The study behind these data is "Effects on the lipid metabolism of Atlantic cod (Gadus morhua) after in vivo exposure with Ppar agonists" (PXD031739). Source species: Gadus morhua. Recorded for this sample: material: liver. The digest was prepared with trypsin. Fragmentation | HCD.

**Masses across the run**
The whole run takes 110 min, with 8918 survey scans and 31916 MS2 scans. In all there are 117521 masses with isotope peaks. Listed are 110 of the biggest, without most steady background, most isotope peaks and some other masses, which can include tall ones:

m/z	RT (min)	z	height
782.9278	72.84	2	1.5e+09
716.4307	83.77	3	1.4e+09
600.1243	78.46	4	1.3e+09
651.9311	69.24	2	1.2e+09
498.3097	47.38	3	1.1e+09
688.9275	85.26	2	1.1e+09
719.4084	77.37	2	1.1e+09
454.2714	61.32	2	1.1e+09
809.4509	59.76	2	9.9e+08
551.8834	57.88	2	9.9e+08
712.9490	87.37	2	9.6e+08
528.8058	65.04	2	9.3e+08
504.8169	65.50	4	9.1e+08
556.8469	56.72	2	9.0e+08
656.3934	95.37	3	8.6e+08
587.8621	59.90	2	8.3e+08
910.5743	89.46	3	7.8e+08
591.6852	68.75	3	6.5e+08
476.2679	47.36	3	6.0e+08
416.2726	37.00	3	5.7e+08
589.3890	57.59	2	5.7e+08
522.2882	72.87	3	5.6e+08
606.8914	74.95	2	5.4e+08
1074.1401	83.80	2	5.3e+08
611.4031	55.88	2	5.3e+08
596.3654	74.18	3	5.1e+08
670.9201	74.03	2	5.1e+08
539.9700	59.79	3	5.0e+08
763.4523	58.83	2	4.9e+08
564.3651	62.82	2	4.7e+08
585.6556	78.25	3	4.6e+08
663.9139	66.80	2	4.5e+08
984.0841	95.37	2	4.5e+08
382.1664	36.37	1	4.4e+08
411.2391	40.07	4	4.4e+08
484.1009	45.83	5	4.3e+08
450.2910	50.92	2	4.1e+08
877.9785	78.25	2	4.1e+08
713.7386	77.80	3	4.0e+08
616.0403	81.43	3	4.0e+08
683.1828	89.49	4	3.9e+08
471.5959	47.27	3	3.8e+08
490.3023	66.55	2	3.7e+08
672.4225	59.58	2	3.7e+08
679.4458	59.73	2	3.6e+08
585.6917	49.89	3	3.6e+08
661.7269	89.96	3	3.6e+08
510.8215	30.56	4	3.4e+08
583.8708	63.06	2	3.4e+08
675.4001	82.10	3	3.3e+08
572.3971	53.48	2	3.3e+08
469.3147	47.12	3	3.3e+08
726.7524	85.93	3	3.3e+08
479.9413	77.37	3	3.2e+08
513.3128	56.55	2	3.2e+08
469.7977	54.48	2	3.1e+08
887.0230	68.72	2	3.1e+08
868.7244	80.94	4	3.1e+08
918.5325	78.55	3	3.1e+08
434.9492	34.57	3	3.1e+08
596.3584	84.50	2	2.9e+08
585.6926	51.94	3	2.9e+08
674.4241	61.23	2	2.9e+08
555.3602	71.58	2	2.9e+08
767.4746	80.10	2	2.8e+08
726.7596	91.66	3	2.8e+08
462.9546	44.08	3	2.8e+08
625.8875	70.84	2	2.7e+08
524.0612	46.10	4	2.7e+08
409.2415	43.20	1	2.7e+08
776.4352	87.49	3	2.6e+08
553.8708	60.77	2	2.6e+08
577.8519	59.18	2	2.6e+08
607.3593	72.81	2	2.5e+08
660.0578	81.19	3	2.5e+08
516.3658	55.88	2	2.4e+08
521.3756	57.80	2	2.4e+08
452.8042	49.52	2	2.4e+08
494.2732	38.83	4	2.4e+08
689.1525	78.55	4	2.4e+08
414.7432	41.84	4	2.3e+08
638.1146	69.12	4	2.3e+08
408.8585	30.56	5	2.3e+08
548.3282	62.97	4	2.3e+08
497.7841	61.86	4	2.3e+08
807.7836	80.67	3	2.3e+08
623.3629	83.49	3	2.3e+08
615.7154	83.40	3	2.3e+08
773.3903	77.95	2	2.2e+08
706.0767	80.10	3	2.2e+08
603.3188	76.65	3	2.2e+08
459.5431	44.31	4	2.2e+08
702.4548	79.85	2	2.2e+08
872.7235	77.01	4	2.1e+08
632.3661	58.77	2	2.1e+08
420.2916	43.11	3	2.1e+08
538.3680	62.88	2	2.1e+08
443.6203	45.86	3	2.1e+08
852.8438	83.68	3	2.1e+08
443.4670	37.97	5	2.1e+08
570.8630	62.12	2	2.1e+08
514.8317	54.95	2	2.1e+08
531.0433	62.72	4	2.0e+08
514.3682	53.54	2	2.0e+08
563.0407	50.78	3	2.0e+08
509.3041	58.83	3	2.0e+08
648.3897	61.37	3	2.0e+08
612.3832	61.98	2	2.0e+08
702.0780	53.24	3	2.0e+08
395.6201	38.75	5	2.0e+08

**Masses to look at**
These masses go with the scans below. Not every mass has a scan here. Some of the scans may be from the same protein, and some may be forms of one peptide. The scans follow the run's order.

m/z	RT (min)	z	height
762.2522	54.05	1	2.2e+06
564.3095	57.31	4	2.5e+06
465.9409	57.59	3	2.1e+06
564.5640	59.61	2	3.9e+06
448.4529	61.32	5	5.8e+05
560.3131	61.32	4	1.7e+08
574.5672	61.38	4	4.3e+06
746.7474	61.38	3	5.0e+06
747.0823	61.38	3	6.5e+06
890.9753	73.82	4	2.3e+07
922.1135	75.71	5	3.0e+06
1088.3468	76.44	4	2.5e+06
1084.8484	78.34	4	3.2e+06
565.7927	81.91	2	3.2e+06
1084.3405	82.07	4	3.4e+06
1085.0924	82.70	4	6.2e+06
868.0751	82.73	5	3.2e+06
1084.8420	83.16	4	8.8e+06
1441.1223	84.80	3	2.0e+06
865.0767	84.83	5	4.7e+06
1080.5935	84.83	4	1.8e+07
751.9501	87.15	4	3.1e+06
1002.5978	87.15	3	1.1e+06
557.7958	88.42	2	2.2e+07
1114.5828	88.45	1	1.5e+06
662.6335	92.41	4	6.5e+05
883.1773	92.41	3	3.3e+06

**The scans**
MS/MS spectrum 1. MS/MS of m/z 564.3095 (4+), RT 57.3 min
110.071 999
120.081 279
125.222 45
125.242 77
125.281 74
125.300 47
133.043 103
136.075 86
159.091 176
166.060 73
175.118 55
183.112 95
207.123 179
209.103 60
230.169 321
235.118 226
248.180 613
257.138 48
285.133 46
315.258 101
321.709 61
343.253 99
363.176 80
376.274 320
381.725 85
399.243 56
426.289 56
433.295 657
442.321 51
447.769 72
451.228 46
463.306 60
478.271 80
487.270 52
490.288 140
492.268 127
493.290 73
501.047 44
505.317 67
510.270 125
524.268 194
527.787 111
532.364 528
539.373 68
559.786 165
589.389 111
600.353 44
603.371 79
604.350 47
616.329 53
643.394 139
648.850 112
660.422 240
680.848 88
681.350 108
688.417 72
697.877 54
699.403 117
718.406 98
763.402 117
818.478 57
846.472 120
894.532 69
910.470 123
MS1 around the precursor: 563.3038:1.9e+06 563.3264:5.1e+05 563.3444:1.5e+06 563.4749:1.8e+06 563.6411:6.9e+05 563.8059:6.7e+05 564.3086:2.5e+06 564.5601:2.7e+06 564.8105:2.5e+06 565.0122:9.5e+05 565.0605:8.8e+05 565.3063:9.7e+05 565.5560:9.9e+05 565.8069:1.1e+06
Match: (tmt)-IM(ox)IC(cam)FHALEPHQVGK(tmt), 99%
From: D-dopachrome decarboxylase (ddt, A0A8C4ZP67)
Identified fragments: imm(H) at 110.071, imm(F) at 120.081, imm(C(cam)) at 133.043, int. PH-CO at 207.123, int. HA at 209.103, cleaved tag at 230.169, int. PH at 235.118, int. FH-CO at 257.138, int. FH at 285.133, a1 at 315.258, b1 at 343.253, int. PHQ at 363.176, y1 at 376.274, y5^2+ at 399.243, b2-CH4SO at 426.289, y2 at 433.295, y6^2+ at 447.769, int. HALE at 451.228, b2 at 490.288, b6^2+ at 524.268, y3 at 532.364, b3-CH4SO at 539.373, b7^2+ at 559.786, b3 at 603.371, y9^2+ at 604.350, b8^2+ at 616.329, y4-NH3 at 643.394, y4 at 660.422, b9^2+ at 680.848, b9^2+ isotope at 681.350, b4-CH4SO at 699.403, b4 at 763.402, b5-CH4SO at 846.472, y6 at 894.532, b5 at 910.470

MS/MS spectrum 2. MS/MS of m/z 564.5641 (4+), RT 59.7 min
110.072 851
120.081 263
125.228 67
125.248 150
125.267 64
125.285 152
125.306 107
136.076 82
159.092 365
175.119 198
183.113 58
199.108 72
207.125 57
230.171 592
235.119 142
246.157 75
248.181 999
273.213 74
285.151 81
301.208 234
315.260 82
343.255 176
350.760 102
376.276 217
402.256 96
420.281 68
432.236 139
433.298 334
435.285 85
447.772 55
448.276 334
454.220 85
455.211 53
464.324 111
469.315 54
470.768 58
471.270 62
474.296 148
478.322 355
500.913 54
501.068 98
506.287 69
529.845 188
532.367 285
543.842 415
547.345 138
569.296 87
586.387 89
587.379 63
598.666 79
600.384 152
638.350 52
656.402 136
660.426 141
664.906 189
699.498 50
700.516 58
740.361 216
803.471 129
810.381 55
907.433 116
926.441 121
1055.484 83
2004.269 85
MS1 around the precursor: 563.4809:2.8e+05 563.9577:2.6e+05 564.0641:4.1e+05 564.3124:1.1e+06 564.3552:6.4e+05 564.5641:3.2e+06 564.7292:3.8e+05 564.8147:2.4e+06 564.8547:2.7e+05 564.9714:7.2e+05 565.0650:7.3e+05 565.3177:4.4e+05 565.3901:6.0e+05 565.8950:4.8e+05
Match: (tmt)-LK(tmt)PGTMIEWGNHWAR via the M+1 peak, 90%
Identified fragments: imm(H) at 110.072, imm(W) at 159.092, y1 at 175.119, cleaved tag at 230.171, y2 at 246.157, y4^2+ at 285.151, a1 at 315.260, b1 at 343.255, b2^2+ at 350.760, y3 at 432.236, y7-NH3^2+ at 455.211, b5-H2O^2+ at 469.315, b5^2+ at 478.322, b6^2+ at 543.842, y4 at 569.296, b7^2+ at 600.384, b8^2+ at 664.906, b2 at 700.516, y6 at 740.361, y7 at 926.441, y8 at 1055.484

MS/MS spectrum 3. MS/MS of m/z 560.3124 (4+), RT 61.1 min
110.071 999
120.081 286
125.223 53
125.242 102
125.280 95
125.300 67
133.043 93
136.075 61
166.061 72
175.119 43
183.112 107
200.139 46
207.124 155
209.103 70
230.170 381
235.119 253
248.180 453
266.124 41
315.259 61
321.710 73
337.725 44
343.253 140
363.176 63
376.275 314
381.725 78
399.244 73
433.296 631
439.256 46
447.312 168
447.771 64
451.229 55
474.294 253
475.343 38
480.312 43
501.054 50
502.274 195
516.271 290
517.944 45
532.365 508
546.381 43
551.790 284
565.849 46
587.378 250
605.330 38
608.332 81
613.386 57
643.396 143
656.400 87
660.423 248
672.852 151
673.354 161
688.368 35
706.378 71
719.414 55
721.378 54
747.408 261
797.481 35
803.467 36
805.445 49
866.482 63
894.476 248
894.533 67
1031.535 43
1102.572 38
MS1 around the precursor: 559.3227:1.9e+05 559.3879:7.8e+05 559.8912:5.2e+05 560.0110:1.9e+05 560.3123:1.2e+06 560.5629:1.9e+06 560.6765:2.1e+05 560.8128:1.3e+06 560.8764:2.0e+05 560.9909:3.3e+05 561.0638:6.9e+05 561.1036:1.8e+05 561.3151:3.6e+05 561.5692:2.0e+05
Against scan 1, the neutral mass is about 15.99 Da lighter. Recurring here: that scan's b1, y1, y2, y3, y4, y5^2+, y6 and y6^2+. Moved by the same mass, divided by the ion's charge: that scan's b2 to 474.294, b3 to 587.378, b4 to 747.408, b5 to 894.476, b6^2+ to 516.271.
Match: (tmt)-IMIC(cam)FHALEPHQVGK(tmt), 99%
From: D-dopachrome decarboxylase (ddt, A0A8C4ZP67)
Identified fragments: imm(H) at 110.071, imm(F) at 120.081, imm(C(cam)) at 133.043, int. PH-CO at 207.124, int. HA at 209.103, cleaved tag at 230.170, int. PH at 235.119, int. HQ at 266.124, a1 at 315.259, b1 at 343.253, int. PHQ at 363.176, y1 at 376.275, y5^2+ at 399.244, y2 at 433.296, y6-NH3^2+ at 439.256, y6^2+ at 447.771, int. HALE at 451.229, b2 at 474.294, b6^2+ at 516.271, y3 at 532.365, b7^2+ at 551.790, b3 at 587.378, b8^2+ at 608.332, y4-NH3 at 643.396, y4 at 660.423, b9^2+ at 672.852, b9^2+ isotope at 673.354, a4 at 719.414, b10^2+ at 721.378, b4 at 747.408, y5 at 797.481, a5 at 866.482, b5 at 894.476, y6 at 894.533, b6 at 1031.535, b7 at 1102.572
Probable co-eluting peptide: (tmt)-PMFTVNTNVAK(tmt) (3+), giving y2 at 447.312, y3 at 546.381, b3 at 605.330, b4 at 706.378, b5 at 805.445

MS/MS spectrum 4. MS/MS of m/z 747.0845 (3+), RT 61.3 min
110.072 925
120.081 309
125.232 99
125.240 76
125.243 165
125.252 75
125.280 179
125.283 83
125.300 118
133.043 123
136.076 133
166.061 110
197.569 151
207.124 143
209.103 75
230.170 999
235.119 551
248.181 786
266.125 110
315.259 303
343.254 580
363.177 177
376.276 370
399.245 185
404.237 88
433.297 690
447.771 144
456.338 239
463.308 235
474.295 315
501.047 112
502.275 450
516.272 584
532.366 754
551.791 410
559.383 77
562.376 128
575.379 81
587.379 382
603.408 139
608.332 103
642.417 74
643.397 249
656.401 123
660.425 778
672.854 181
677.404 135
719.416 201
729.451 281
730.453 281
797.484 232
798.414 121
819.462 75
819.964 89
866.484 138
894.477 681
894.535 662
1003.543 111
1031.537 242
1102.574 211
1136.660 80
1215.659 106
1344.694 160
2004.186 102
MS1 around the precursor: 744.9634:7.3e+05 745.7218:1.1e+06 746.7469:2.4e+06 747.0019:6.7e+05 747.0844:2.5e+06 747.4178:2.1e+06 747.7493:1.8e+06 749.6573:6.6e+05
Match: (tmt)-IMIC(cam)FHALEPHQVGK(tmt) via the M+1 peak, 99%
From: D-dopachrome decarboxylase (ddt, A0A8C4ZP67)
Identified fragments: imm(H) at 110.072, imm(F) at 120.081, imm(C(cam)) at 133.043, int. PH-CO at 207.124, int. HA at 209.103, cleaved tag at 230.170, int. PH at 235.119, int. HQ at 266.125, a1 at 315.259, b1 at 343.254, int. PHQ at 363.177, y1 at 376.276, y5^2+ at 399.245, y2 at 433.297, y6^2+ at 447.771, b2 at 474.295, b6^2+ at 516.272, y3 at 532.366, b7^2+ at 551.791, a3 at 559.383, b3 at 587.379, b8^2+ at 608.332, y4-H2O at 642.417, y4-NH3 at 643.397, y4 at 660.425, b9^2+ at 672.854, y5 at 797.484, a5 at 866.484, b5 at 894.477, y6 at 894.535, a6 at 1003.543, b6 at 1031.537, b7 at 1102.574, y8 at 1136.660, b8 at 1215.659, b9 at 1344.694

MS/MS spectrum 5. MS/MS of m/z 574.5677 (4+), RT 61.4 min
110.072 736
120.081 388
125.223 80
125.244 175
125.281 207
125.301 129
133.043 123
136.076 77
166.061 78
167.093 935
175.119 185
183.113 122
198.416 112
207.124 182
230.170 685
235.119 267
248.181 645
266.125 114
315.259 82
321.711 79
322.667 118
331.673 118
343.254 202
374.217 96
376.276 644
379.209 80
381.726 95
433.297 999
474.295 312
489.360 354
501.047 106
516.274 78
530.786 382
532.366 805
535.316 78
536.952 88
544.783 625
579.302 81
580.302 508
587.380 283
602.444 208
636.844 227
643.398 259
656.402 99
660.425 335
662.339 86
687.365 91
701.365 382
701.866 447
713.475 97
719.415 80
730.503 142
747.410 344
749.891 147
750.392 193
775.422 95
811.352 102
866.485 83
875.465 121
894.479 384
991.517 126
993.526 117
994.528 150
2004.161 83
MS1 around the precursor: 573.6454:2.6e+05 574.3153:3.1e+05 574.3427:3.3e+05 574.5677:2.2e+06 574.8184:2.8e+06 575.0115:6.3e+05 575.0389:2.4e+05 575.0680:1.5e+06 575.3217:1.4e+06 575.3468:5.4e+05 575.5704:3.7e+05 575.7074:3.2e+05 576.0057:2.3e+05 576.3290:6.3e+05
Relative to scan 3, the neutral mass is about 57.02 Da heavier. Recurring here: that scan's b2, b3, b4, b5, y1, y2, y3 and y4. Shifted by that mass, divided by the ion's charge: scan 3's b6^2+ to 544.783, b7^2+ to 580.302, b8^2+ to 636.844, b9^2+ to 701.365, b10^2+ to 749.891.
Match: (tmt)-IMIC(cam)FH(cam)ALEPHQVGK(tmt), 75%
From: D-dopachrome decarboxylase (ddt, A0A8C4ZP67), if the peptide is right
Identified fragments: imm(H) at 110.072, imm(F) at 120.081, imm(C(cam)) at 133.043, int. PH-CO at 207.124, cleaved tag at 230.170, int. PH at 235.119, int. H(cam)A at 266.125, a1 at 315.259, b1 at 343.254, y1 at 376.276, int. H(cam)AL at 379.209, y2 at 433.297, b2 at 474.295, y3 at 532.366, b6^2+ at 544.783, b7^2+ at 580.302, b3 at 587.380, b8^2+ at 636.844, y4-NH3 at 643.398, y4 at 660.425, b9^2+ at 701.365, b9^2+ isotope at 701.866, a4 at 719.415, b4 at 747.410, b10^2+ at 749.891, b10^2+ isotope at 750.392, a5 at 866.485, b5 at 894.479

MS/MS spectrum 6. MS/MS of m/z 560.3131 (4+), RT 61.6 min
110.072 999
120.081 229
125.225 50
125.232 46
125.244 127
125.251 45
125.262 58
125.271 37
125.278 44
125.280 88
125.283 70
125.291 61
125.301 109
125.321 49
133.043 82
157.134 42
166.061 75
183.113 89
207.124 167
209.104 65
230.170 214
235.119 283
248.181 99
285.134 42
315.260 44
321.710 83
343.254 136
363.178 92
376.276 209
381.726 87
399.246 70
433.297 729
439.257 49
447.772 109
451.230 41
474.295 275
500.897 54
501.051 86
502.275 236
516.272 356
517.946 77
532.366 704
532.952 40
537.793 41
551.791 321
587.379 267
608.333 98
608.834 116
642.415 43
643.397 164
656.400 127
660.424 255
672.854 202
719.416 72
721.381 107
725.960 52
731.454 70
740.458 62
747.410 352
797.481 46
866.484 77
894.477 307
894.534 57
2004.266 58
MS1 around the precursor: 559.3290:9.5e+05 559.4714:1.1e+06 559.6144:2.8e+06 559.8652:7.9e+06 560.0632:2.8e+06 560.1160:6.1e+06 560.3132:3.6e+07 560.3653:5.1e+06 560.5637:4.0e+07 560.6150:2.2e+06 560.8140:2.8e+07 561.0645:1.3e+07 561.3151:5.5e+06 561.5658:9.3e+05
Same precursor as scan 3. The peaks in common include scan 3's y1, y2, y3, y4, y5, y5^2+, y6 and y6^2+.
Match: (tmt)-IMIC(cam)FHALEPHQVGK(tmt), 99%
From: D-dopachrome decarboxylase (ddt, A0A8C4ZP67)
Identified fragments: imm(H) at 110.072, imm(F) at 120.081, imm(C(cam)) at 133.043, int. PH-CO at 207.124, int. HA at 209.104, cleaved tag at 230.170, int. PH at 235.119, int. FH at 285.134, a1 at 315.260, b1 at 343.254, int. PHQ at 363.178, y1 at 376.276, y5^2+ at 399.246, y2 at 433.297, y6-NH3^2+ at 439.257, y6^2+ at 447.772, int. HALE at 451.230, b2 at 474.295, b6^2+ at 516.272, y3 at 532.366, b7^2+ at 551.791, b3 at 587.379, b8^2+ at 608.333, b8^2+ isotope at 608.834, y4-H2O at 642.415, y4-NH3 at 643.397, y4 at 660.424, b9^2+ at 672.854, a4 at 719.416, b10^2+ at 721.381, b4 at 747.410, y5 at 797.481, a5 at 866.484, b5 at 894.477, y6 at 894.534

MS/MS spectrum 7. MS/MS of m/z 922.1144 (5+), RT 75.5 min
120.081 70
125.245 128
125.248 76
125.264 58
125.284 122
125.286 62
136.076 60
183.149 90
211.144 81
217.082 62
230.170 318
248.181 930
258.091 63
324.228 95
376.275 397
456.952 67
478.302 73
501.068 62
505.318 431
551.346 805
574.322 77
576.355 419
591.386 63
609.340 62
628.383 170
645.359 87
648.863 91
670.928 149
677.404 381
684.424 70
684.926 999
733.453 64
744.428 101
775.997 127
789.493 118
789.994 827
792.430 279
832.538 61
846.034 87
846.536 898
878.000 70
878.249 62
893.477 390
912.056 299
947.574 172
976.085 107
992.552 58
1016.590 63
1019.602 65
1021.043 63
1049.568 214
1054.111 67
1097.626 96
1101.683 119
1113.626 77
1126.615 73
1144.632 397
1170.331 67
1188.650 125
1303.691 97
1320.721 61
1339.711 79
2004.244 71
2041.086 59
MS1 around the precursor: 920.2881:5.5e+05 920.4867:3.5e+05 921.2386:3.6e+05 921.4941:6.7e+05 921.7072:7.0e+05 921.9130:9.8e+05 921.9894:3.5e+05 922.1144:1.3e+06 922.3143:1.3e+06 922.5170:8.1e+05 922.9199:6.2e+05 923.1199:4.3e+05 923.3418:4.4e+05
Match: (tmt)-MNVAVK(tmt)PGLPILMAGSSSPC(cam)VM(ox)LSVSAIGVTDTAEK(tmt)NR via the M+2 peak, 85%
From: D-dopachrome decarboxylase (ddt, A0A8C4ZP67)
Identified fragments: int. LP-CO at 183.149, int. LP at 211.144, int. TD at 217.082, cleaved tag at 230.170, int. PC(cam) at 258.091, int. LPI at 324.228, int. PGLPI at 478.302, b6^2+ at 551.346, b3 at 574.322, int. PGLPIL at 591.386, b8^2+ at 628.383, b4 at 645.359, b9^2+ at 684.926, b10^2+ at 733.453, b5 at 744.428, b11^2+ at 789.994, b12^2+ at 846.536, b13^2+ at 912.056, b14^2+ at 947.574, b15^2+ at 976.085, b16^2+ at 1019.602, b17-H2O^2+ at 1054.111, b18-H2O^2+ at 1097.626, b6 at 1101.683, y34^3+ at 1320.721

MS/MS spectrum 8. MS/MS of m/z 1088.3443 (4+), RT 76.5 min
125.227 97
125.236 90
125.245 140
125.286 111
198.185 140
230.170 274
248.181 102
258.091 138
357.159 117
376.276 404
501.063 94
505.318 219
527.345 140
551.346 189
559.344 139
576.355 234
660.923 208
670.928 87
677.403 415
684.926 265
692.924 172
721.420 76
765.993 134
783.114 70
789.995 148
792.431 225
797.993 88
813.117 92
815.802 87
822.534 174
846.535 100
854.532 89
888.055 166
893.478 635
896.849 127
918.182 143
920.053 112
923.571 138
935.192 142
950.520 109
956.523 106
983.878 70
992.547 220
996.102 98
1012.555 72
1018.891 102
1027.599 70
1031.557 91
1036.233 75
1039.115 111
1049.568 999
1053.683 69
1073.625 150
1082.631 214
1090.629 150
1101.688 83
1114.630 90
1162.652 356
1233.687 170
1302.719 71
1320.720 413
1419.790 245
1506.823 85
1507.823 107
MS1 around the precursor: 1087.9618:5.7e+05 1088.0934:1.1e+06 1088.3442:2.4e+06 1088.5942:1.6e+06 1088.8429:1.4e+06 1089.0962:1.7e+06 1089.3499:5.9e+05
Match: (tmt)-MNVAVK(tmt)PGLPILM(ox)AGSSSPC(cam)VM(ox)LSVSAIGVTDTAEK(tmt), 60% or (tmt)-M(ox)NVAVK(tmt)PGLPILMAGSSSPC(cam)VM(ox)LSVSAIGVTDTAEK(tmt), 35%
The site of the modification is ambiguous.
From: D-dopachrome decarboxylase (ddt, A0A8C4ZP67)
Identified fragments (best match): cleaved tag at 230.170, int. PC(cam) at 258.091, int. PC(cam)V at 357.159, y1 at 376.276, y2 at 505.318, b6^2+ at 551.346, y3 at 576.355, y4 at 677.403, b9^2+ at 684.926, b11^2+ at 789.995, y5 at 792.431, b12^2+ at 846.535, y6 at 893.478, b13^2+ at 920.053, y7 at 992.547, b16^2+ at 1027.599, y8-H2O at 1031.557, y8 at 1049.568, b6 at 1101.688, b18^2+ at 1114.630, y9 at 1162.652, y10 at 1233.687, y11-H2O at 1302.719, y11 at 1320.720, y12 at 1419.790, y13 at 1506.823, y13 isotope at 1507.823

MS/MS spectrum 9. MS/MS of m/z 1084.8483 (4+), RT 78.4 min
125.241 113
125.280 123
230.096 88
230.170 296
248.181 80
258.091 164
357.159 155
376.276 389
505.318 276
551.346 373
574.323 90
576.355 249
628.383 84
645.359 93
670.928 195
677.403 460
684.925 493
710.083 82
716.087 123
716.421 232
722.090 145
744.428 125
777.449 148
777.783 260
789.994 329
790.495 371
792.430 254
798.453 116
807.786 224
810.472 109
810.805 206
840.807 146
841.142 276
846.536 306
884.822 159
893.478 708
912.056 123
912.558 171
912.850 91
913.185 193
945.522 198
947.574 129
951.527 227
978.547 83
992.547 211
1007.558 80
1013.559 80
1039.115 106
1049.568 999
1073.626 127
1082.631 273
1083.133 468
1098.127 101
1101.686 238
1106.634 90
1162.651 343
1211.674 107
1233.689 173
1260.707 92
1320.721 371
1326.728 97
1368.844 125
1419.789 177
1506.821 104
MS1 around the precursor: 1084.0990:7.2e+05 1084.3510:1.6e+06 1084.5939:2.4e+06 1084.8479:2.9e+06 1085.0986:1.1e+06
Match: (tmt)-MNVAVK(tmt)PGLPILMAGSSSPC(cam)VM(ox)LSVSAIGVTDTAEK(tmt) via the M+2 peak, 95%
From: D-dopachrome decarboxylase (ddt, A0A8C4ZP67)
Identified fragments: int. PC(cam)-CO at 230.096, cleaved tag at 230.170, int. PC(cam) at 258.091, int. PC(cam)V at 357.159, y1 at 376.276, y2 at 505.318, b6^2+ at 551.346, b3 at 574.323, y3 at 576.355, b8^2+ at 628.383, b4 at 645.359, y4 at 677.403, b9^2+ at 684.925, b5 at 744.428, b11^2+ at 789.994, b11^2+ isotope at 790.495, y5 at 792.430, b12^2+ at 846.536, y6 at 893.478, b13^2+ at 912.056, b13^2+ isotope at 912.558, b14^2+ at 947.574, y7 at 992.547, y8 at 1049.568, b18-NH3^2+ at 1098.127, b6 at 1101.686, b18^2+ at 1106.634, y9 at 1162.651, y10 at 1233.689, y11 at 1320.721, b9 at 1368.844, y12 at 1419.789, y13 at 1506.821

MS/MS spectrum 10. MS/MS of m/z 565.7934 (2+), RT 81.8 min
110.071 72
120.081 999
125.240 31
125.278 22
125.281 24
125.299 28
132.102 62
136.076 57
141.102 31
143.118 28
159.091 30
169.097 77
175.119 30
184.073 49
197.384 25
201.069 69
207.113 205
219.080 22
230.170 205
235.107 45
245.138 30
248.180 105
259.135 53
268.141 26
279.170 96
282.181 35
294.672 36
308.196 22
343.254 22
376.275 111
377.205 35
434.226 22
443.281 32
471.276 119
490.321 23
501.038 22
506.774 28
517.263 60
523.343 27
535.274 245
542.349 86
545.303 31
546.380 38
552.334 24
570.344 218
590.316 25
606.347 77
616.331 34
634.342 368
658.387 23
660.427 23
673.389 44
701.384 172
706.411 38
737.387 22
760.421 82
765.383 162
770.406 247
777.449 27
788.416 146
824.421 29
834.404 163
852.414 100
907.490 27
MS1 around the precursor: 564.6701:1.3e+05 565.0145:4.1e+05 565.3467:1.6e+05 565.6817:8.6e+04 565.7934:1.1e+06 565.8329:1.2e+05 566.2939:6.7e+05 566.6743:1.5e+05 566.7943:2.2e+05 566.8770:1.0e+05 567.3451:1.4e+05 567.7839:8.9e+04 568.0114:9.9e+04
Match: (tmt)-M(ox)GTVMSFL, 99%
From: D-dopachrome decarboxylase (ddt, A0A8C4ZP67)
Identified fragments: imm(F) at 120.081, y1 at 132.102, int. MS-H2O at 201.069, int. SF-CO at 207.113, int. MS at 219.080, cleaved tag at 230.170, int. SF at 235.107, y2 at 279.170, b1 at 377.205, b2 at 434.226, b3-CH4SO at 471.276, b3-H2O at 517.263, b3 at 535.274, b4-CH4SO at 570.344, a4 at 606.347, b4-H2O at 616.331, b4 at 634.342, b5-CH4SO at 701.384, a5 at 737.387, b5 at 765.383, b6-CH4SO at 788.416, a6 at 824.421, b6-H2O at 834.404, b6 at 852.414

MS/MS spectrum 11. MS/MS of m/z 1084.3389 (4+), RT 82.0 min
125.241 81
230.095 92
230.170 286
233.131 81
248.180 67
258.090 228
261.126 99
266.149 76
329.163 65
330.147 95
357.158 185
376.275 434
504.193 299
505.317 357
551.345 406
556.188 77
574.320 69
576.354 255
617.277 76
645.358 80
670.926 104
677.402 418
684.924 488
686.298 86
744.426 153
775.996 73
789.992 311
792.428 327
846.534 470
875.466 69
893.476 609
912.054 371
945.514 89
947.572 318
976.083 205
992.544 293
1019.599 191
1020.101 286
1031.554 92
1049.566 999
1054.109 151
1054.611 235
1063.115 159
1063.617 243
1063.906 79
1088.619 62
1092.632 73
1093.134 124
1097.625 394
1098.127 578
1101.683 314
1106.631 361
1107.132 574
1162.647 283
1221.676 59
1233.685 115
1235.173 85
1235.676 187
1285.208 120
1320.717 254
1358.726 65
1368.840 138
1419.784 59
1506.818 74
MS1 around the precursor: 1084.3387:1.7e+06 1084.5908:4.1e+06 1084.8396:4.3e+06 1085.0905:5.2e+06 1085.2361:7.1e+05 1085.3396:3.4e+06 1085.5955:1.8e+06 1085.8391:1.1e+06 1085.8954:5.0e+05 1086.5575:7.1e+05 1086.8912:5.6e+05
Match: (tmt)-MNVAVK(tmt)PGLPILMAGSSSPC(cam)VM(ox)LSVSAIGVTDTAEK(tmt), 99%
From: D-dopachrome decarboxylase (ddt, A0A8C4ZP67)
Identified fragments: int. PC(cam)-CO at 230.095, cleaved tag at 230.170, int. M(ox)L-CO at 233.131, int. PC(cam) at 258.090, int. M(ox)L at 261.126, int. PC(cam)V at 357.158, y1 at 376.275, int. PC(cam)VM(ox) at 504.193, y2 at 505.317, b6^2+ at 551.345, b3 at 574.320, y3 at 576.354, int. PC(cam)VM(ox)L at 617.277, b4 at 645.358, y4 at 677.402, b9^2+ at 684.924, b5 at 744.426, b11^2+ at 789.992, y5 at 792.428, b12^2+ at 846.534, y6-H2O at 875.466, y6 at 893.476, b13^2+ at 912.054, b14^2+ at 947.572, b15^2+ at 976.083, y7 at 992.544, b16^2+ at 1019.599, b16^2+ isotope at 1020.101, y8-H2O at 1031.554, y8 at 1049.566, b17-H2O^2+ at 1054.109, b17-NH3^2+ at 1054.611, b17^2+ at 1063.115, b17^2+ isotope at 1063.617, b18-H2O^2+ at 1097.625, b18-NH3^2+ at 1098.127, b6 at 1101.683, b18^2+ at 1106.631, b18^2+ isotope at 1107.132, y9 at 1162.647, y10 at 1233.685, b20^2+ at 1235.173, b20^2+ isotope at 1235.676, y11 at 1320.717, b9 at 1368.840, y12 at 1419.784, y13 at 1506.818

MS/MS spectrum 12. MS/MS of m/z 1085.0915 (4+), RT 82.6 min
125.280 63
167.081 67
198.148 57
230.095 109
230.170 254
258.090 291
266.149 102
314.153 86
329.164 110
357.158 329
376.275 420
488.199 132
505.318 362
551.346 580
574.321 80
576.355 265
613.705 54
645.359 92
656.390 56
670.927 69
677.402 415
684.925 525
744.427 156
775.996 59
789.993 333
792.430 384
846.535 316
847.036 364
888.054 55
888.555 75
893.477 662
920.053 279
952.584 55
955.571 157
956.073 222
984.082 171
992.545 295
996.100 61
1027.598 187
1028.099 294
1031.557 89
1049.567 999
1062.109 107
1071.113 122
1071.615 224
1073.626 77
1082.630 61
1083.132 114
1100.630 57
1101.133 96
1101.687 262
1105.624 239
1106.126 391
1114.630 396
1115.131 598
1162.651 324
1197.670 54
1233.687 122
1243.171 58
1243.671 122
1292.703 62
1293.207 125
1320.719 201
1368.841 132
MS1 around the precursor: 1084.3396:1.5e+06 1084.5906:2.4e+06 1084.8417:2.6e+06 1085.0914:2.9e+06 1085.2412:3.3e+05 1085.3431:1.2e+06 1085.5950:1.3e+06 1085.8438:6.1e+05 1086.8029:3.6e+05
Match: (tmt)-MNVAVK(tmt)PGLPILM(ox)AGSSSPC(cam)VMLSVSAIGVTDTAEK(tmt) via the M+3 peak, 99%
From: D-dopachrome decarboxylase (ddt, A0A8C4ZP67)
Identified fragments: int. PC(cam)-CO at 230.095, cleaved tag at 230.170, int. PC(cam) at 258.090, int. PC(cam)V at 357.158, y1 at 376.275, int. PC(cam)VM at 488.199, y2 at 505.318, b6^2+ at 551.346, b3 at 574.321, y3 at 576.355, b4 at 645.359, y4 at 677.402, b9^2+ at 684.925, b5 at 744.427, b11^2+ at 789.993, y5 at 792.430, b12^2+ at 846.535, b12^2+ isotope at 847.036, y6 at 893.477, b13^2+ at 920.053, b14^2+ at 955.571, b14^2+ isotope at 956.073, b15^2+ at 984.082, y7 at 992.545, b16^2+ at 1027.598, b16^2+ isotope at 1028.099, y8-H2O at 1031.557, y8 at 1049.567, b17-H2O^2+ at 1062.109, b17^2+ at 1071.113, b17^2+ isotope at 1071.615, b6 at 1101.687, b18-H2O^2+ at 1105.624, b18-NH3^2+ at 1106.126, b18^2+ at 1114.630, b18^2+ isotope at 1115.131, y9 at 1162.651, y10 at 1233.687, b20^2+ at 1243.171, b20^2+ isotope at 1243.671, b21^2+ at 1292.703, b21^2+ isotope at 1293.207, y11 at 1320.719, b9 at 1368.841

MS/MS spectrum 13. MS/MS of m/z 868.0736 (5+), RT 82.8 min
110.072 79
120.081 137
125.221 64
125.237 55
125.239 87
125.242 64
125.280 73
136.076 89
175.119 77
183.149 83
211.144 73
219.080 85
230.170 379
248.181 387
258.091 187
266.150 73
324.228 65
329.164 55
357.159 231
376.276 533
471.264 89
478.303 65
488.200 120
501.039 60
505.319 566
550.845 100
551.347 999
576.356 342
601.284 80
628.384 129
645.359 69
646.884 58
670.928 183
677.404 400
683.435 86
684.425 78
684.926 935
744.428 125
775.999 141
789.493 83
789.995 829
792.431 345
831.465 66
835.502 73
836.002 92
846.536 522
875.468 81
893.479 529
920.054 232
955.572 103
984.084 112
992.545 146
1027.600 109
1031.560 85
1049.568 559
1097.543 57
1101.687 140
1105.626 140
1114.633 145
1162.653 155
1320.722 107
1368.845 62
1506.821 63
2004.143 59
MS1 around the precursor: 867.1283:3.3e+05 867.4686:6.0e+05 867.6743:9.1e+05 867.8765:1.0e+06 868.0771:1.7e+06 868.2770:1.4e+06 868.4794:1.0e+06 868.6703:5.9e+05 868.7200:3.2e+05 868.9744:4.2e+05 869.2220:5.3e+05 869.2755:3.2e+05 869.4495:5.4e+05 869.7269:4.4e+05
Match: (tmt)-MNVAVK(tmt)PGLPILM(ox)AGSSSPC(cam)VMLSVSAIGVTDTAEK(tmt) via the M+2 peak, 99%
From: D-dopachrome decarboxylase (ddt, A0A8C4ZP67)
Identified fragments: int. LP-CO at 183.149, int. LP at 211.144, int. M(ox)A at 219.080, cleaved tag at 230.170, int. PC(cam) at 258.091, int. LPI at 324.228, int. PC(cam)V at 357.159, y1 at 376.276, int. PILM(ox) at 471.264, int. PGLPI at 478.303, int. PC(cam)VM at 488.200, y2 at 505.319, b6^2+ at 551.347, y3 at 576.356, int. PC(cam)VML at 601.284, b8^2+ at 628.384, b4 at 645.359, y4 at 677.404, b9^2+ at 684.926, b5 at 744.428, b11^2+ at 789.995, y5 at 792.431, b12^2+ at 846.536, y6-H2O at 875.468, y6 at 893.479, b13^2+ at 920.054, b14^2+ at 955.572, b15^2+ at 984.084, y7 at 992.545, b16^2+ at 1027.600, y8-H2O at 1031.560, y8 at 1049.568, b6 at 1101.687, b18-H2O^2+ at 1105.626, b18^2+ at 1114.633, y9 at 1162.653, y11 at 1320.722, b9 at 1368.845, y13 at 1506.821

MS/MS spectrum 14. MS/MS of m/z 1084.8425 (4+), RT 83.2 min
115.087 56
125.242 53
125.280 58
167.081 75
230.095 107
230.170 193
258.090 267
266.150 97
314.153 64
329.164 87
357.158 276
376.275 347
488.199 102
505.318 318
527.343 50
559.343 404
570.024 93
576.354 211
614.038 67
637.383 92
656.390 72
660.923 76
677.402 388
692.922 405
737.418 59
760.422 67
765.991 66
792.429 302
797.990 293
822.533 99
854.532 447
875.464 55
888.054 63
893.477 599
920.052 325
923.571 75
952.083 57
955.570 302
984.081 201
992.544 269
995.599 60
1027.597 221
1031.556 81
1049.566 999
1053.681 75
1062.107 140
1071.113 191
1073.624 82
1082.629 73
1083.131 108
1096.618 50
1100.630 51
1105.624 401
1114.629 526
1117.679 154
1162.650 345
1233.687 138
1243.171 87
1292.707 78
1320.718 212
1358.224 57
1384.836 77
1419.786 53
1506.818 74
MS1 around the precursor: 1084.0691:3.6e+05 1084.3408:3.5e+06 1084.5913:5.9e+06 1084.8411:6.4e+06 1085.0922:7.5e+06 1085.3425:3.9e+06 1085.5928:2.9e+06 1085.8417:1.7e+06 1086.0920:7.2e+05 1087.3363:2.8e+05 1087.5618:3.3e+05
Match: (tmt)-M(ox)NVAVK(tmt)PGLPILMAGSSSPC(cam)VMLSVSAIGVTDTAEK(tmt) via the M+2 peak, 99%
From: D-dopachrome decarboxylase (ddt, A0A8C4ZP67)
Identified fragments: int. PC(cam)-CO at 230.095, cleaved tag at 230.170, int. PC(cam) at 258.090, int. PC(cam)V at 357.158, y1 at 376.275, int. PC(cam)VM at 488.199, y2 at 505.318, b6^2+ at 559.343, y3 at 576.354, y4 at 677.402, b9^2+ at 692.922, b5 at 760.422, y5 at 792.429, b11^2+ at 797.990, b12^2+ at 854.532, y6-H2O at 875.464, y6 at 893.477, b13^2+ at 920.052, b14^2+ at 955.570, b15^2+ at 984.081, y7 at 992.544, b16^2+ at 1027.597, y8-H2O at 1031.556, y8 at 1049.566, b6-CH4SO at 1053.681, b17-H2O^2+ at 1062.107, b17^2+ at 1071.113, b18-H2O^2+ at 1105.624, b18^2+ at 1114.629, b6 at 1117.679, y9 at 1162.650, y10 at 1233.687, b20^2+ at 1243.171, b21^2+ at 1292.707, y11 at 1320.718, b22^2+ at 1358.224, b9 at 1384.836, y12 at 1419.786, y13 at 1506.818

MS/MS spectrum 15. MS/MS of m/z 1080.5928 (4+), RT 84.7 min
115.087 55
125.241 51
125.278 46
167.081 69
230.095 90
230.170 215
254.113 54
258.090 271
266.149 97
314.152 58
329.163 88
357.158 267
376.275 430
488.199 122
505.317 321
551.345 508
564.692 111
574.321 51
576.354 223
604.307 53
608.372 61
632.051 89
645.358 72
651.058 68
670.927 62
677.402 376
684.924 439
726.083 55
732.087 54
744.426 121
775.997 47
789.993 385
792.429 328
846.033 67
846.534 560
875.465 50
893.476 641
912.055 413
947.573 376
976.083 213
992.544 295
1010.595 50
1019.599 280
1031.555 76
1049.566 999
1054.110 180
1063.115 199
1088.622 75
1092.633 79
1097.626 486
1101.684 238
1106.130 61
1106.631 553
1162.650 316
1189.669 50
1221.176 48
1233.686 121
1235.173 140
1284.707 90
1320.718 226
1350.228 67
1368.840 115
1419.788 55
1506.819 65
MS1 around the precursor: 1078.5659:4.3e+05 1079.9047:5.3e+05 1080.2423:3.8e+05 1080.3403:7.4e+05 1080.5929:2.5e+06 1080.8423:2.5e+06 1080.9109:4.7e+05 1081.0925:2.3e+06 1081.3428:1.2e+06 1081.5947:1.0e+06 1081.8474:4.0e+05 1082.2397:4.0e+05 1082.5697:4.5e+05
Match: (tmt)-MNVAVK(tmt)PGLPILMAGSSSPC(cam)VMLSVSAIGVTDTAEK(tmt) via the M+1 peak, 99%
From: D-dopachrome decarboxylase (ddt, A0A8C4ZP67)
Identified fragments: int. PC(cam)-CO at 230.095, cleaved tag at 230.170, int. PC(cam) at 258.090, int. PC(cam)V at 357.158, y1 at 376.275, int. PC(cam)VM at 488.199, y2 at 505.317, b6^2+ at 551.345, b3 at 574.321, y3 at 576.354, b4 at 645.358, y4 at 677.402, b9^2+ at 684.924, b5 at 744.426, b11^2+ at 789.993, y5 at 792.429, b12^2+ at 846.534, y6-H2O at 875.465, y6 at 893.476, b13^2+ at 912.055, b14^2+ at 947.573, b15^2+ at 976.083, y7 at 992.544, b16-H2O^2+ at 1010.595, b16^2+ at 1019.599, y8-H2O at 1031.555, y8 at 1049.566, b17-H2O^2+ at 1054.110, b17^2+ at 1063.115, b18-H2O^2+ at 1097.626, b6 at 1101.684, b18^2+ at 1106.631, y9 at 1162.650, y10 at 1233.686, b20^2+ at 1235.173, b21^2+ at 1284.707, y11 at 1320.718, b22^2+ at 1350.228, b9 at 1368.840, y12 at 1419.788, y13 at 1506.819

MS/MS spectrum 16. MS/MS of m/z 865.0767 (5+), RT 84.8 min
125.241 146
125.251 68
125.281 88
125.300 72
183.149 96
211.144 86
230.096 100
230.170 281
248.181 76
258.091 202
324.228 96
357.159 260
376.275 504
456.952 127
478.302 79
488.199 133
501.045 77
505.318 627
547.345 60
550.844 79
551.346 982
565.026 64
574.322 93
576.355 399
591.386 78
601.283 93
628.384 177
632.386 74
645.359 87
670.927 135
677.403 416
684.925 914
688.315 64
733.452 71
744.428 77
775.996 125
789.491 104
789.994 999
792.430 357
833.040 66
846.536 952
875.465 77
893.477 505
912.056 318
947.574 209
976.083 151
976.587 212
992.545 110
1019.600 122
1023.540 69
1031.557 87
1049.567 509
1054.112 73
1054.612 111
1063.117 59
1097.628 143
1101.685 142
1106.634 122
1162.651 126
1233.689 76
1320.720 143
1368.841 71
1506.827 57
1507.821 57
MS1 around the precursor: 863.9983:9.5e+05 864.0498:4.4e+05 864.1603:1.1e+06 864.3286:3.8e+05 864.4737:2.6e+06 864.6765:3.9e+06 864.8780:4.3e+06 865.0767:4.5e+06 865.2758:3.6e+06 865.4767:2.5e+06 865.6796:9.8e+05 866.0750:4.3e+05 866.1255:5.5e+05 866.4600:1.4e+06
Match: (tmt)-MNVAVK(tmt)PGLPILMAGSSSPC(cam)VMLSVSAIGVTDTAEK(tmt) via the M+3 peak, 99%
From: D-dopachrome decarboxylase (ddt, A0A8C4ZP67)
Identified fragments: int. LP-CO at 183.149, int. LP at 211.144, int. PC(cam)-CO at 230.096, cleaved tag at 230.170, int. PC(cam) at 258.091, int. LPI at 324.228, int. PC(cam)V at 357.159, y1 at 376.275, int. PGLPI at 478.302, int. PC(cam)VM at 488.199, y2 at 505.318, b6^2+ at 551.346, b3 at 574.322, y3 at 576.355, int. PGLPIL at 591.386, int. PC(cam)VML at 601.283, b8^2+ at 628.384, b4 at 645.359, y4 at 677.403, b9^2+ at 684.925, int. PC(cam)VMLS at 688.315, b10^2+ at 733.452, b5 at 744.428, b11^2+ at 789.994, y5 at 792.430, b12^2+ at 846.536, y6-H2O at 875.465, y6 at 893.477, b13^2+ at 912.056, b14^2+ at 947.574, b15^2+ at 976.083, b15^2+ isotope at 976.587, y7 at 992.545, b16^2+ at 1019.600, y8-H2O at 1031.557, y8 at 1049.567, b17-H2O^2+ at 1054.112, b17-NH3^2+ at 1054.612, b17^2+ at 1063.117, b18-H2O^2+ at 1097.628, b6 at 1101.685, b18^2+ at 1106.634, y9 at 1162.651, y10 at 1233.689, y11 at 1320.720, b9 at 1368.841, y13 at 1506.827, y13 isotope at 1507.821

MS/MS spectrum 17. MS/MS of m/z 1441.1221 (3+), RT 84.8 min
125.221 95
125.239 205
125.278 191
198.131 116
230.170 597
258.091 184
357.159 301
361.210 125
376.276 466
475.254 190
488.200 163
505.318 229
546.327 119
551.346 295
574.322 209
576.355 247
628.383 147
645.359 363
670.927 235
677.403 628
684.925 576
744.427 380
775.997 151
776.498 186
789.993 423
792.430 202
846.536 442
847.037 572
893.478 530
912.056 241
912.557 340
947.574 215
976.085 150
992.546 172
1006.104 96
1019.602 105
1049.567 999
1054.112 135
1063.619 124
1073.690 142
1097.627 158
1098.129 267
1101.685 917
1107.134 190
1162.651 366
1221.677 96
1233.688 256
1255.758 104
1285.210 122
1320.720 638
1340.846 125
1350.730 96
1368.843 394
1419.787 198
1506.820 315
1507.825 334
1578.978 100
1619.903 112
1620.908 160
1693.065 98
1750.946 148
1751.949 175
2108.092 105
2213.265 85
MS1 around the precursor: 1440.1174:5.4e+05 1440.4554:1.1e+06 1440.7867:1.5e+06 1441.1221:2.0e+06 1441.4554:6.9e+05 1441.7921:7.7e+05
Match: (tmt)-MNVAVK(tmt)PGLPILMAGSSSPC(cam)VMLSVSAIGVTDTAEK(tmt) via the M+3 peak, 99%
From: D-dopachrome decarboxylase (ddt, A0A8C4ZP67)
Identified fragments: cleaved tag at 230.170, int. PC(cam) at 258.091, int. PC(cam)V at 357.159, b1 at 361.210, y1 at 376.276, b2 at 475.254, int. PC(cam)VM at 488.200, y2 at 505.318, a3 at 546.327, b6^2+ at 551.346, b3 at 574.322, y3 at 576.355, b8^2+ at 628.383, b4 at 645.359, y4 at 677.403, b9^2+ at 684.925, b5 at 744.427, b11^2+ at 789.993, y5 at 792.430, b12^2+ at 846.536, b12^2+ isotope at 847.037, y6 at 893.478, b13^2+ at 912.056, b13^2+ isotope at 912.557, b14^2+ at 947.574, b15^2+ at 976.085, y7 at 992.546, b16^2+ at 1019.602, y8 at 1049.567, b17-H2O^2+ at 1054.112, a6 at 1073.690, b18-H2O^2+ at 1097.627, b18-NH3^2+ at 1098.129, b6 at 1101.685, y9 at 1162.651, y10 at 1233.688, b8 at 1255.758, y11 at 1320.720, a9 at 1340.846, b9 at 1368.843, y12 at 1419.787, y13 at 1506.820, y13 isotope at 1507.825, b11 at 1578.978, y14 at 1619.903, y14 isotope at 1620.908, y15 at 1750.946, y15 isotope at 1751.949

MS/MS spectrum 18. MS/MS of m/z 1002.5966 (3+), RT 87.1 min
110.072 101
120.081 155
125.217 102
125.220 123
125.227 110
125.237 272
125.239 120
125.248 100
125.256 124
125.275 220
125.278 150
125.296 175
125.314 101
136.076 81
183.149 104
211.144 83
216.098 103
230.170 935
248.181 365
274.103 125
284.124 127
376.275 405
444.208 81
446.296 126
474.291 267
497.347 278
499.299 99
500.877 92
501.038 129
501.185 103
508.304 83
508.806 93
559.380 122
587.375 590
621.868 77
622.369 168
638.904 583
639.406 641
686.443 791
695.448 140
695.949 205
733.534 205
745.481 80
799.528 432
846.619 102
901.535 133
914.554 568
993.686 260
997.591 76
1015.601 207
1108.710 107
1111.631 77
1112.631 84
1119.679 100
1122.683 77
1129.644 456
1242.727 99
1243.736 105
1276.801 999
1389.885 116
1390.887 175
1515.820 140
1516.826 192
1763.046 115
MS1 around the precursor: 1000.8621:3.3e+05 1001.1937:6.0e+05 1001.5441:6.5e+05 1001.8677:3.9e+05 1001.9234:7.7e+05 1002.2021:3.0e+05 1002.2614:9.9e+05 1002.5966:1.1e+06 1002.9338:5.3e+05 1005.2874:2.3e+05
Match: (tmt)-PFIVLDTNISADVLPADFLK(tmt)K(tmt) via the M+2 peak, 99%
From: D-dopachrome decarboxylase (ddt, A0A8C4ZP67)
Identified fragments: imm(F) at 120.081, int. LP-CO at 183.149, int. LP at 211.144, int. TN at 216.098, cleaved tag at 230.170, int. SAD at 274.103, int. PAD at 284.124, y1 at 376.275, int. LDTN at 444.208, a2 at 446.296, b2 at 474.291, y4^2+ at 497.347, a3 at 559.380, b3 at 587.375, y7^2+ at 638.904, y7^2+ isotope at 639.406, b4 at 686.443, y8^2+ at 695.448, y8^2+ isotope at 695.949, y2 at 733.534, b5 at 799.528, y3 at 846.619, int. PADFLK(tmt) at 901.535, b6 at 914.554, y4 at 993.686, b7-H2O at 997.591, b7 at 1015.601, y5 at 1108.710, b8-H2O at 1111.631, b8-H2O isotope at 1112.631, b8 at 1129.644, b9 at 1242.727, b9 isotope at 1243.736, y7 at 1276.801, y8 at 1389.885, y8 isotope at 1390.887, b12 at 1515.820, b12 isotope at 1516.826

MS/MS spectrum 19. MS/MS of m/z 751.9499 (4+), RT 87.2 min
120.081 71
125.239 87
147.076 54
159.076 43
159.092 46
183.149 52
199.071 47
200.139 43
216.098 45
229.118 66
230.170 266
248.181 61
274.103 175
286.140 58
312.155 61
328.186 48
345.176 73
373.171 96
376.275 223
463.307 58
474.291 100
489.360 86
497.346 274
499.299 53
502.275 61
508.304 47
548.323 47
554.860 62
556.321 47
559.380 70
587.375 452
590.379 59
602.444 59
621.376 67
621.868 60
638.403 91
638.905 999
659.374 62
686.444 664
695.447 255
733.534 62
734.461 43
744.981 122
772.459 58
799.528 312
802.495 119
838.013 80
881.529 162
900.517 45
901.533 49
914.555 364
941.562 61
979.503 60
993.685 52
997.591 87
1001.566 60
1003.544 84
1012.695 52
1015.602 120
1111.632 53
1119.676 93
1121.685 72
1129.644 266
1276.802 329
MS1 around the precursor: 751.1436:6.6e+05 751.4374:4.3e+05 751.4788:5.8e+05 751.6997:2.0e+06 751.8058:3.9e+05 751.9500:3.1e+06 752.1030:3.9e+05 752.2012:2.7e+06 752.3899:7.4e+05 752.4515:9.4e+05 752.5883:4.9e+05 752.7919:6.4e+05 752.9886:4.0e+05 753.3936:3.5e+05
Match: (tmt)-PFIVLDTNISADVLPADFLK(tmt)K(tmt) via the M+1 peak, 99%
From: D-dopachrome decarboxylase (ddt, A0A8C4ZP67)
Identified fragments: imm(F) at 120.081, int. SA at 159.076, int. TN at 216.098, int. LD at 229.118, cleaved tag at 230.170, int. SAD at 274.103, int. ADV at 286.140, int. VLD at 328.186, int. SADV at 373.171, y1 at 376.275, b2 at 474.291, y4^2+ at 497.346, y5^2+ at 554.860, a3 at 559.380, b3 at 587.375, y6^2+ at 590.379, y7^2+ at 638.905, b4 at 686.444, y8^2+ at 695.447, y2 at 733.534, y9^2+ at 744.981, b5 at 799.528, y10^2+ at 802.495, y11^2+ at 838.013, y12^2+ at 881.529, int. PADFLK(tmt) at 901.533, b6 at 914.555, y4 at 993.685, b7-H2O at 997.591, b7 at 1015.602, b8-H2O at 1111.632, b8 at 1129.644, y7 at 1276.802

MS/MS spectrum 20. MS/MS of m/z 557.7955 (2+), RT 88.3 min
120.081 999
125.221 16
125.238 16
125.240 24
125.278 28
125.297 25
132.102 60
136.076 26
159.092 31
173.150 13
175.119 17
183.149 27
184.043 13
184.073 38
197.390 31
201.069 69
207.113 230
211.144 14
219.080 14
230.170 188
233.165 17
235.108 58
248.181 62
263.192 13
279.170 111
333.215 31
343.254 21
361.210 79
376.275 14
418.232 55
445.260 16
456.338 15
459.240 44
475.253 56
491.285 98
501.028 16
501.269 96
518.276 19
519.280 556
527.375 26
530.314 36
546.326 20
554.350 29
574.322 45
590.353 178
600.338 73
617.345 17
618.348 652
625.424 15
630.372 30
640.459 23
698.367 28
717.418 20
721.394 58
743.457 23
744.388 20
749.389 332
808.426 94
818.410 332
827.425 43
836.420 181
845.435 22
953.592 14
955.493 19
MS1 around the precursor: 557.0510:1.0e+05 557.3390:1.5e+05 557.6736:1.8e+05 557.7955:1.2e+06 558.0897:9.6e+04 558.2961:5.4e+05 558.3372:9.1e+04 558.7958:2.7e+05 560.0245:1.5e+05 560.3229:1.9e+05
Relative to scan 10, the neutral mass is about 16.00 Da lighter. Shared peaks include that scan's y1 and y2. Shifted by that mass: that scan's b1 to 361.210, b2 to 418.232, b3 to 519.280, b4 to 618.348, b5 to 749.389.
Match: (tmt)-MGTVMSFL, 99%
From: D-dopachrome decarboxylase (ddt, A0A8C4ZP67)
Identified fragments: imm(F) at 120.081, y1 at 132.102, int. MS-H2O at 201.069, int. SF-CO at 207.113, int. MS at 219.080, cleaved tag at 230.170, int. SF at 235.108, y2 at 279.170, a1 at 333.215, b1 at 361.210, b2 at 418.232, a3 at 491.285, b3-H2O at 501.269, b3 at 519.280, a4 at 590.353, b4-H2O at 600.338, b4 at 618.348, a5 at 721.394, b5 at 749.389, a6 at 808.426, b6-H2O at 818.410, b6 at 836.420

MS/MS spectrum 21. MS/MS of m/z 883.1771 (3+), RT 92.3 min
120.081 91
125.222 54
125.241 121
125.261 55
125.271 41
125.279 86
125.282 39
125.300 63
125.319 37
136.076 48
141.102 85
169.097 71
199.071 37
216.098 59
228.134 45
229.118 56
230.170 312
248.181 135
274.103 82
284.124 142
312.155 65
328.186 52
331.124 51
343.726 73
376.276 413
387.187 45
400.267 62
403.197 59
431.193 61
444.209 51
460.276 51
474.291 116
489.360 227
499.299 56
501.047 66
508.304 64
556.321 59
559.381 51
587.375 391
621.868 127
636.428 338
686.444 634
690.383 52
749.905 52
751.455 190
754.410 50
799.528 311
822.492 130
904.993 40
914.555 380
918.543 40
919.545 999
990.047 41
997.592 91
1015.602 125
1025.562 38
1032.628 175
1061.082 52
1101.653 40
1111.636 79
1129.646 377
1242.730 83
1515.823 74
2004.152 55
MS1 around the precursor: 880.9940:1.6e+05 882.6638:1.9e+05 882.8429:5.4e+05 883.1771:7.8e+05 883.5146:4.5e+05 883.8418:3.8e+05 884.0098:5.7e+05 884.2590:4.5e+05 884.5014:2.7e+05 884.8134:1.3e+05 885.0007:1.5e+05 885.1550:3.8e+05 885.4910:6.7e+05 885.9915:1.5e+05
Match: (tmt)-PFIVLDTNISADVLPADFLK(tmt) via the M+1 peak, 99%
From: D-dopachrome decarboxylase (ddt, A0A8C4ZP67)
Identified fragments: imm(F) at 120.081, int. PA-CO at 141.102, int. PA at 169.097, int. TN at 216.098, int. NI at 228.134, int. LD at 229.118, cleaved tag at 230.170, int. SAD at 274.103, int. PAD at 284.124, int. VLD at 328.186, int. DTN at 331.124, y1 at 376.276, int. ISAD at 387.187, int. PADF at 431.193, int. LDTN at 444.209, y6^2+ at 460.276, b2 at 474.291, y2 at 489.360, y7-NH3^2+ at 508.304, a3 at 559.381, b3 at 587.375, y3 at 636.428, b4 at 686.444, y4 at 751.455, b5 at 799.528, y5 at 822.492, b6 at 914.555, y6 at 919.545, b7-H2O at 997.592, b7 at 1015.602, y7 at 1032.628, a8 at 1101.653, b8-H2O at 1111.636, b8 at 1129.646, b9 at 1242.730, b12 at 1515.823

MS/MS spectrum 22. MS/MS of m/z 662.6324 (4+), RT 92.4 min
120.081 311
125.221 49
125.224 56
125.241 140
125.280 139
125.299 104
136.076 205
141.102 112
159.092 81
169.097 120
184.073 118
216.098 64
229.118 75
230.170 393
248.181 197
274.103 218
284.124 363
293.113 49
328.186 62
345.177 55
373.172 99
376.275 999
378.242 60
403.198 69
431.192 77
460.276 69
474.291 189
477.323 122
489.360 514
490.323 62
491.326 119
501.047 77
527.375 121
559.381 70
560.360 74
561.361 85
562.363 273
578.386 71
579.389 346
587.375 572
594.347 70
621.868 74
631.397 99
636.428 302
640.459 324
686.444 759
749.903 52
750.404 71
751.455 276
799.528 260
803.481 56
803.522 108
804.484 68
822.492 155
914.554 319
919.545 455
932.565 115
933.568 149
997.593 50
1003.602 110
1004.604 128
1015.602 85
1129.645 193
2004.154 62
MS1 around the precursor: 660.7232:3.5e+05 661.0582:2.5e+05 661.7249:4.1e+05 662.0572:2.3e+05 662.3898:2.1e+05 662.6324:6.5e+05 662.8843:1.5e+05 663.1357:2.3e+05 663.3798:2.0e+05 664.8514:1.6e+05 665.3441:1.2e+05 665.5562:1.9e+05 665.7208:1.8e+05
Match: (tmt)-PFIVLDTNISADVLPADFLK(tmt) via the M+1 peak, 99%
From: D-dopachrome decarboxylase (ddt, A0A8C4ZP67)
Identified fragments: imm(F) at 120.081, int. PA-CO at 141.102, int. PA at 169.097, int. TN at 216.098, int. LD at 229.118, cleaved tag at 230.170, int. SAD at 274.103, int. PAD at 284.124, int. VLD at 328.186, int. SADV at 373.172, y1 at 376.275, int. PADF at 431.192, y6^2+ at 460.276, b2 at 474.291, y2 at 489.360, a3 at 559.381, b3 at 587.375, y3 at 636.428, b4 at 686.444, y4 at 751.455, b5 at 799.528, y5-H2O at 804.484, y5 at 822.492, b6 at 914.554, y6 at 919.545, b7-H2O at 997.593, b7 at 1015.602, b8 at 1129.645

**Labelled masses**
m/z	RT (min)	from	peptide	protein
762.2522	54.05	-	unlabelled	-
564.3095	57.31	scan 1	(tmt)-IM(ox)IC(cam)FHALEPHQVGK(tmt)	ddt
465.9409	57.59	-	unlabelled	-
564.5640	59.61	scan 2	(tmt)-LK(tmt)PGTMIEWGNHWAR via the M+1 peak	-
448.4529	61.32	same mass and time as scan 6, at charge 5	(tmt)-IMIC(cam)FHALEPHQVGK(tmt)	ddt
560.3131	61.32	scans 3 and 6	(tmt)-IMIC(cam)FHALEPHQVGK(tmt)	ddt
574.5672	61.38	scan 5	(tmt)-IMIC(cam)FH(cam)ALEPHQVGK(tmt) (uncertain)	ddt, if the peptide is right
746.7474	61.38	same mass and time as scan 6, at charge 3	(tmt)-IMIC(cam)FHALEPHQVGK(tmt)	ddt
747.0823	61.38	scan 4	(tmt)-IMIC(cam)FHALEPHQVGK(tmt) via the M+1 peak	ddt
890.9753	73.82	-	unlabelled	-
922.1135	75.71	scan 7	(tmt)-MNVAVK(tmt)PGLPILMAGSSSPC(cam)VM(ox)LSVSAIGVTDTAEK(tmt)NR via the M+2 peak	ddt
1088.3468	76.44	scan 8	(tmt)-MNVAVK(tmt)PGLPILM(ox)AGSSSPC(cam)VM(ox)LSVSAIGVTDTAEK(tmt) (site uncertain)	ddt
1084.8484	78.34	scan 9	(tmt)-MNVAVK(tmt)PGLPILMAGSSSPC(cam)VM(ox)LSVSAIGVTDTAEK(tmt) via the M+2 peak	ddt
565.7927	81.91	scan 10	(tmt)-M(ox)GTVMSFL	ddt
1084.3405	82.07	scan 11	(tmt)-MNVAVK(tmt)PGLPILMAGSSSPC(cam)VM(ox)LSVSAIGVTDTAEK(tmt)	ddt
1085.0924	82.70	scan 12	(tmt)-MNVAVK(tmt)PGLPILM(ox)AGSSSPC(cam)VMLSVSAIGVTDTAEK(tmt) via the M+3 peak	ddt
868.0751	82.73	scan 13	(tmt)-MNVAVK(tmt)PGLPILM(ox)AGSSSPC(cam)VMLSVSAIGVTDTAEK(tmt) via the M+2 peak	ddt
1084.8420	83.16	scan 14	(tmt)-M(ox)NVAVK(tmt)PGLPILMAGSSSPC(cam)VMLSVSAIGVTDTAEK(tmt) via the M+2 peak	ddt
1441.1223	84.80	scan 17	(tmt)-MNVAVK(tmt)PGLPILMAGSSSPC(cam)VMLSVSAIGVTDTAEK(tmt) via the M+3 peak	ddt
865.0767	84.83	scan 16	(tmt)-MNVAVK(tmt)PGLPILMAGSSSPC(cam)VMLSVSAIGVTDTAEK(tmt) via the M+3 peak	ddt
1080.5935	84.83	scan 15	(tmt)-MNVAVK(tmt)PGLPILMAGSSSPC(cam)VMLSVSAIGVTDTAEK(tmt) via the M+1 peak	ddt
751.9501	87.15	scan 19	(tmt)-PFIVLDTNISADVLPADFLK(tmt)K(tmt) via the M+1 peak	ddt
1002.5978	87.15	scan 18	(tmt)-PFIVLDTNISADVLPADFLK(tmt)K(tmt) via the M+2 peak	ddt
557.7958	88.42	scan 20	(tmt)-MGTVMSFL	ddt
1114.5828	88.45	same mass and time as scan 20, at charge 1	(tmt)-MGTVMSFL	ddt
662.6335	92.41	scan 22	(tmt)-PFIVLDTNISADVLPADFLK(tmt) via the M+1 peak	ddt
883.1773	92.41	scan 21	(tmt)-PFIVLDTNISADVLPADFLK(tmt) via the M+1 peak	ddt

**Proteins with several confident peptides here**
- Scans 1, 3, 4, 6, 7, 8, 9, 10, 11, 12, 13, 14, 15, 16, 17, 18, 19, 20, 21 and 22: 6 peptides of D-dopachrome decarboxylase (ddt, A0A8C4ZP67). These scans cover residues 2-22, 38-75 and 96-118 of its 118 residues. Scan 5 may belong here too.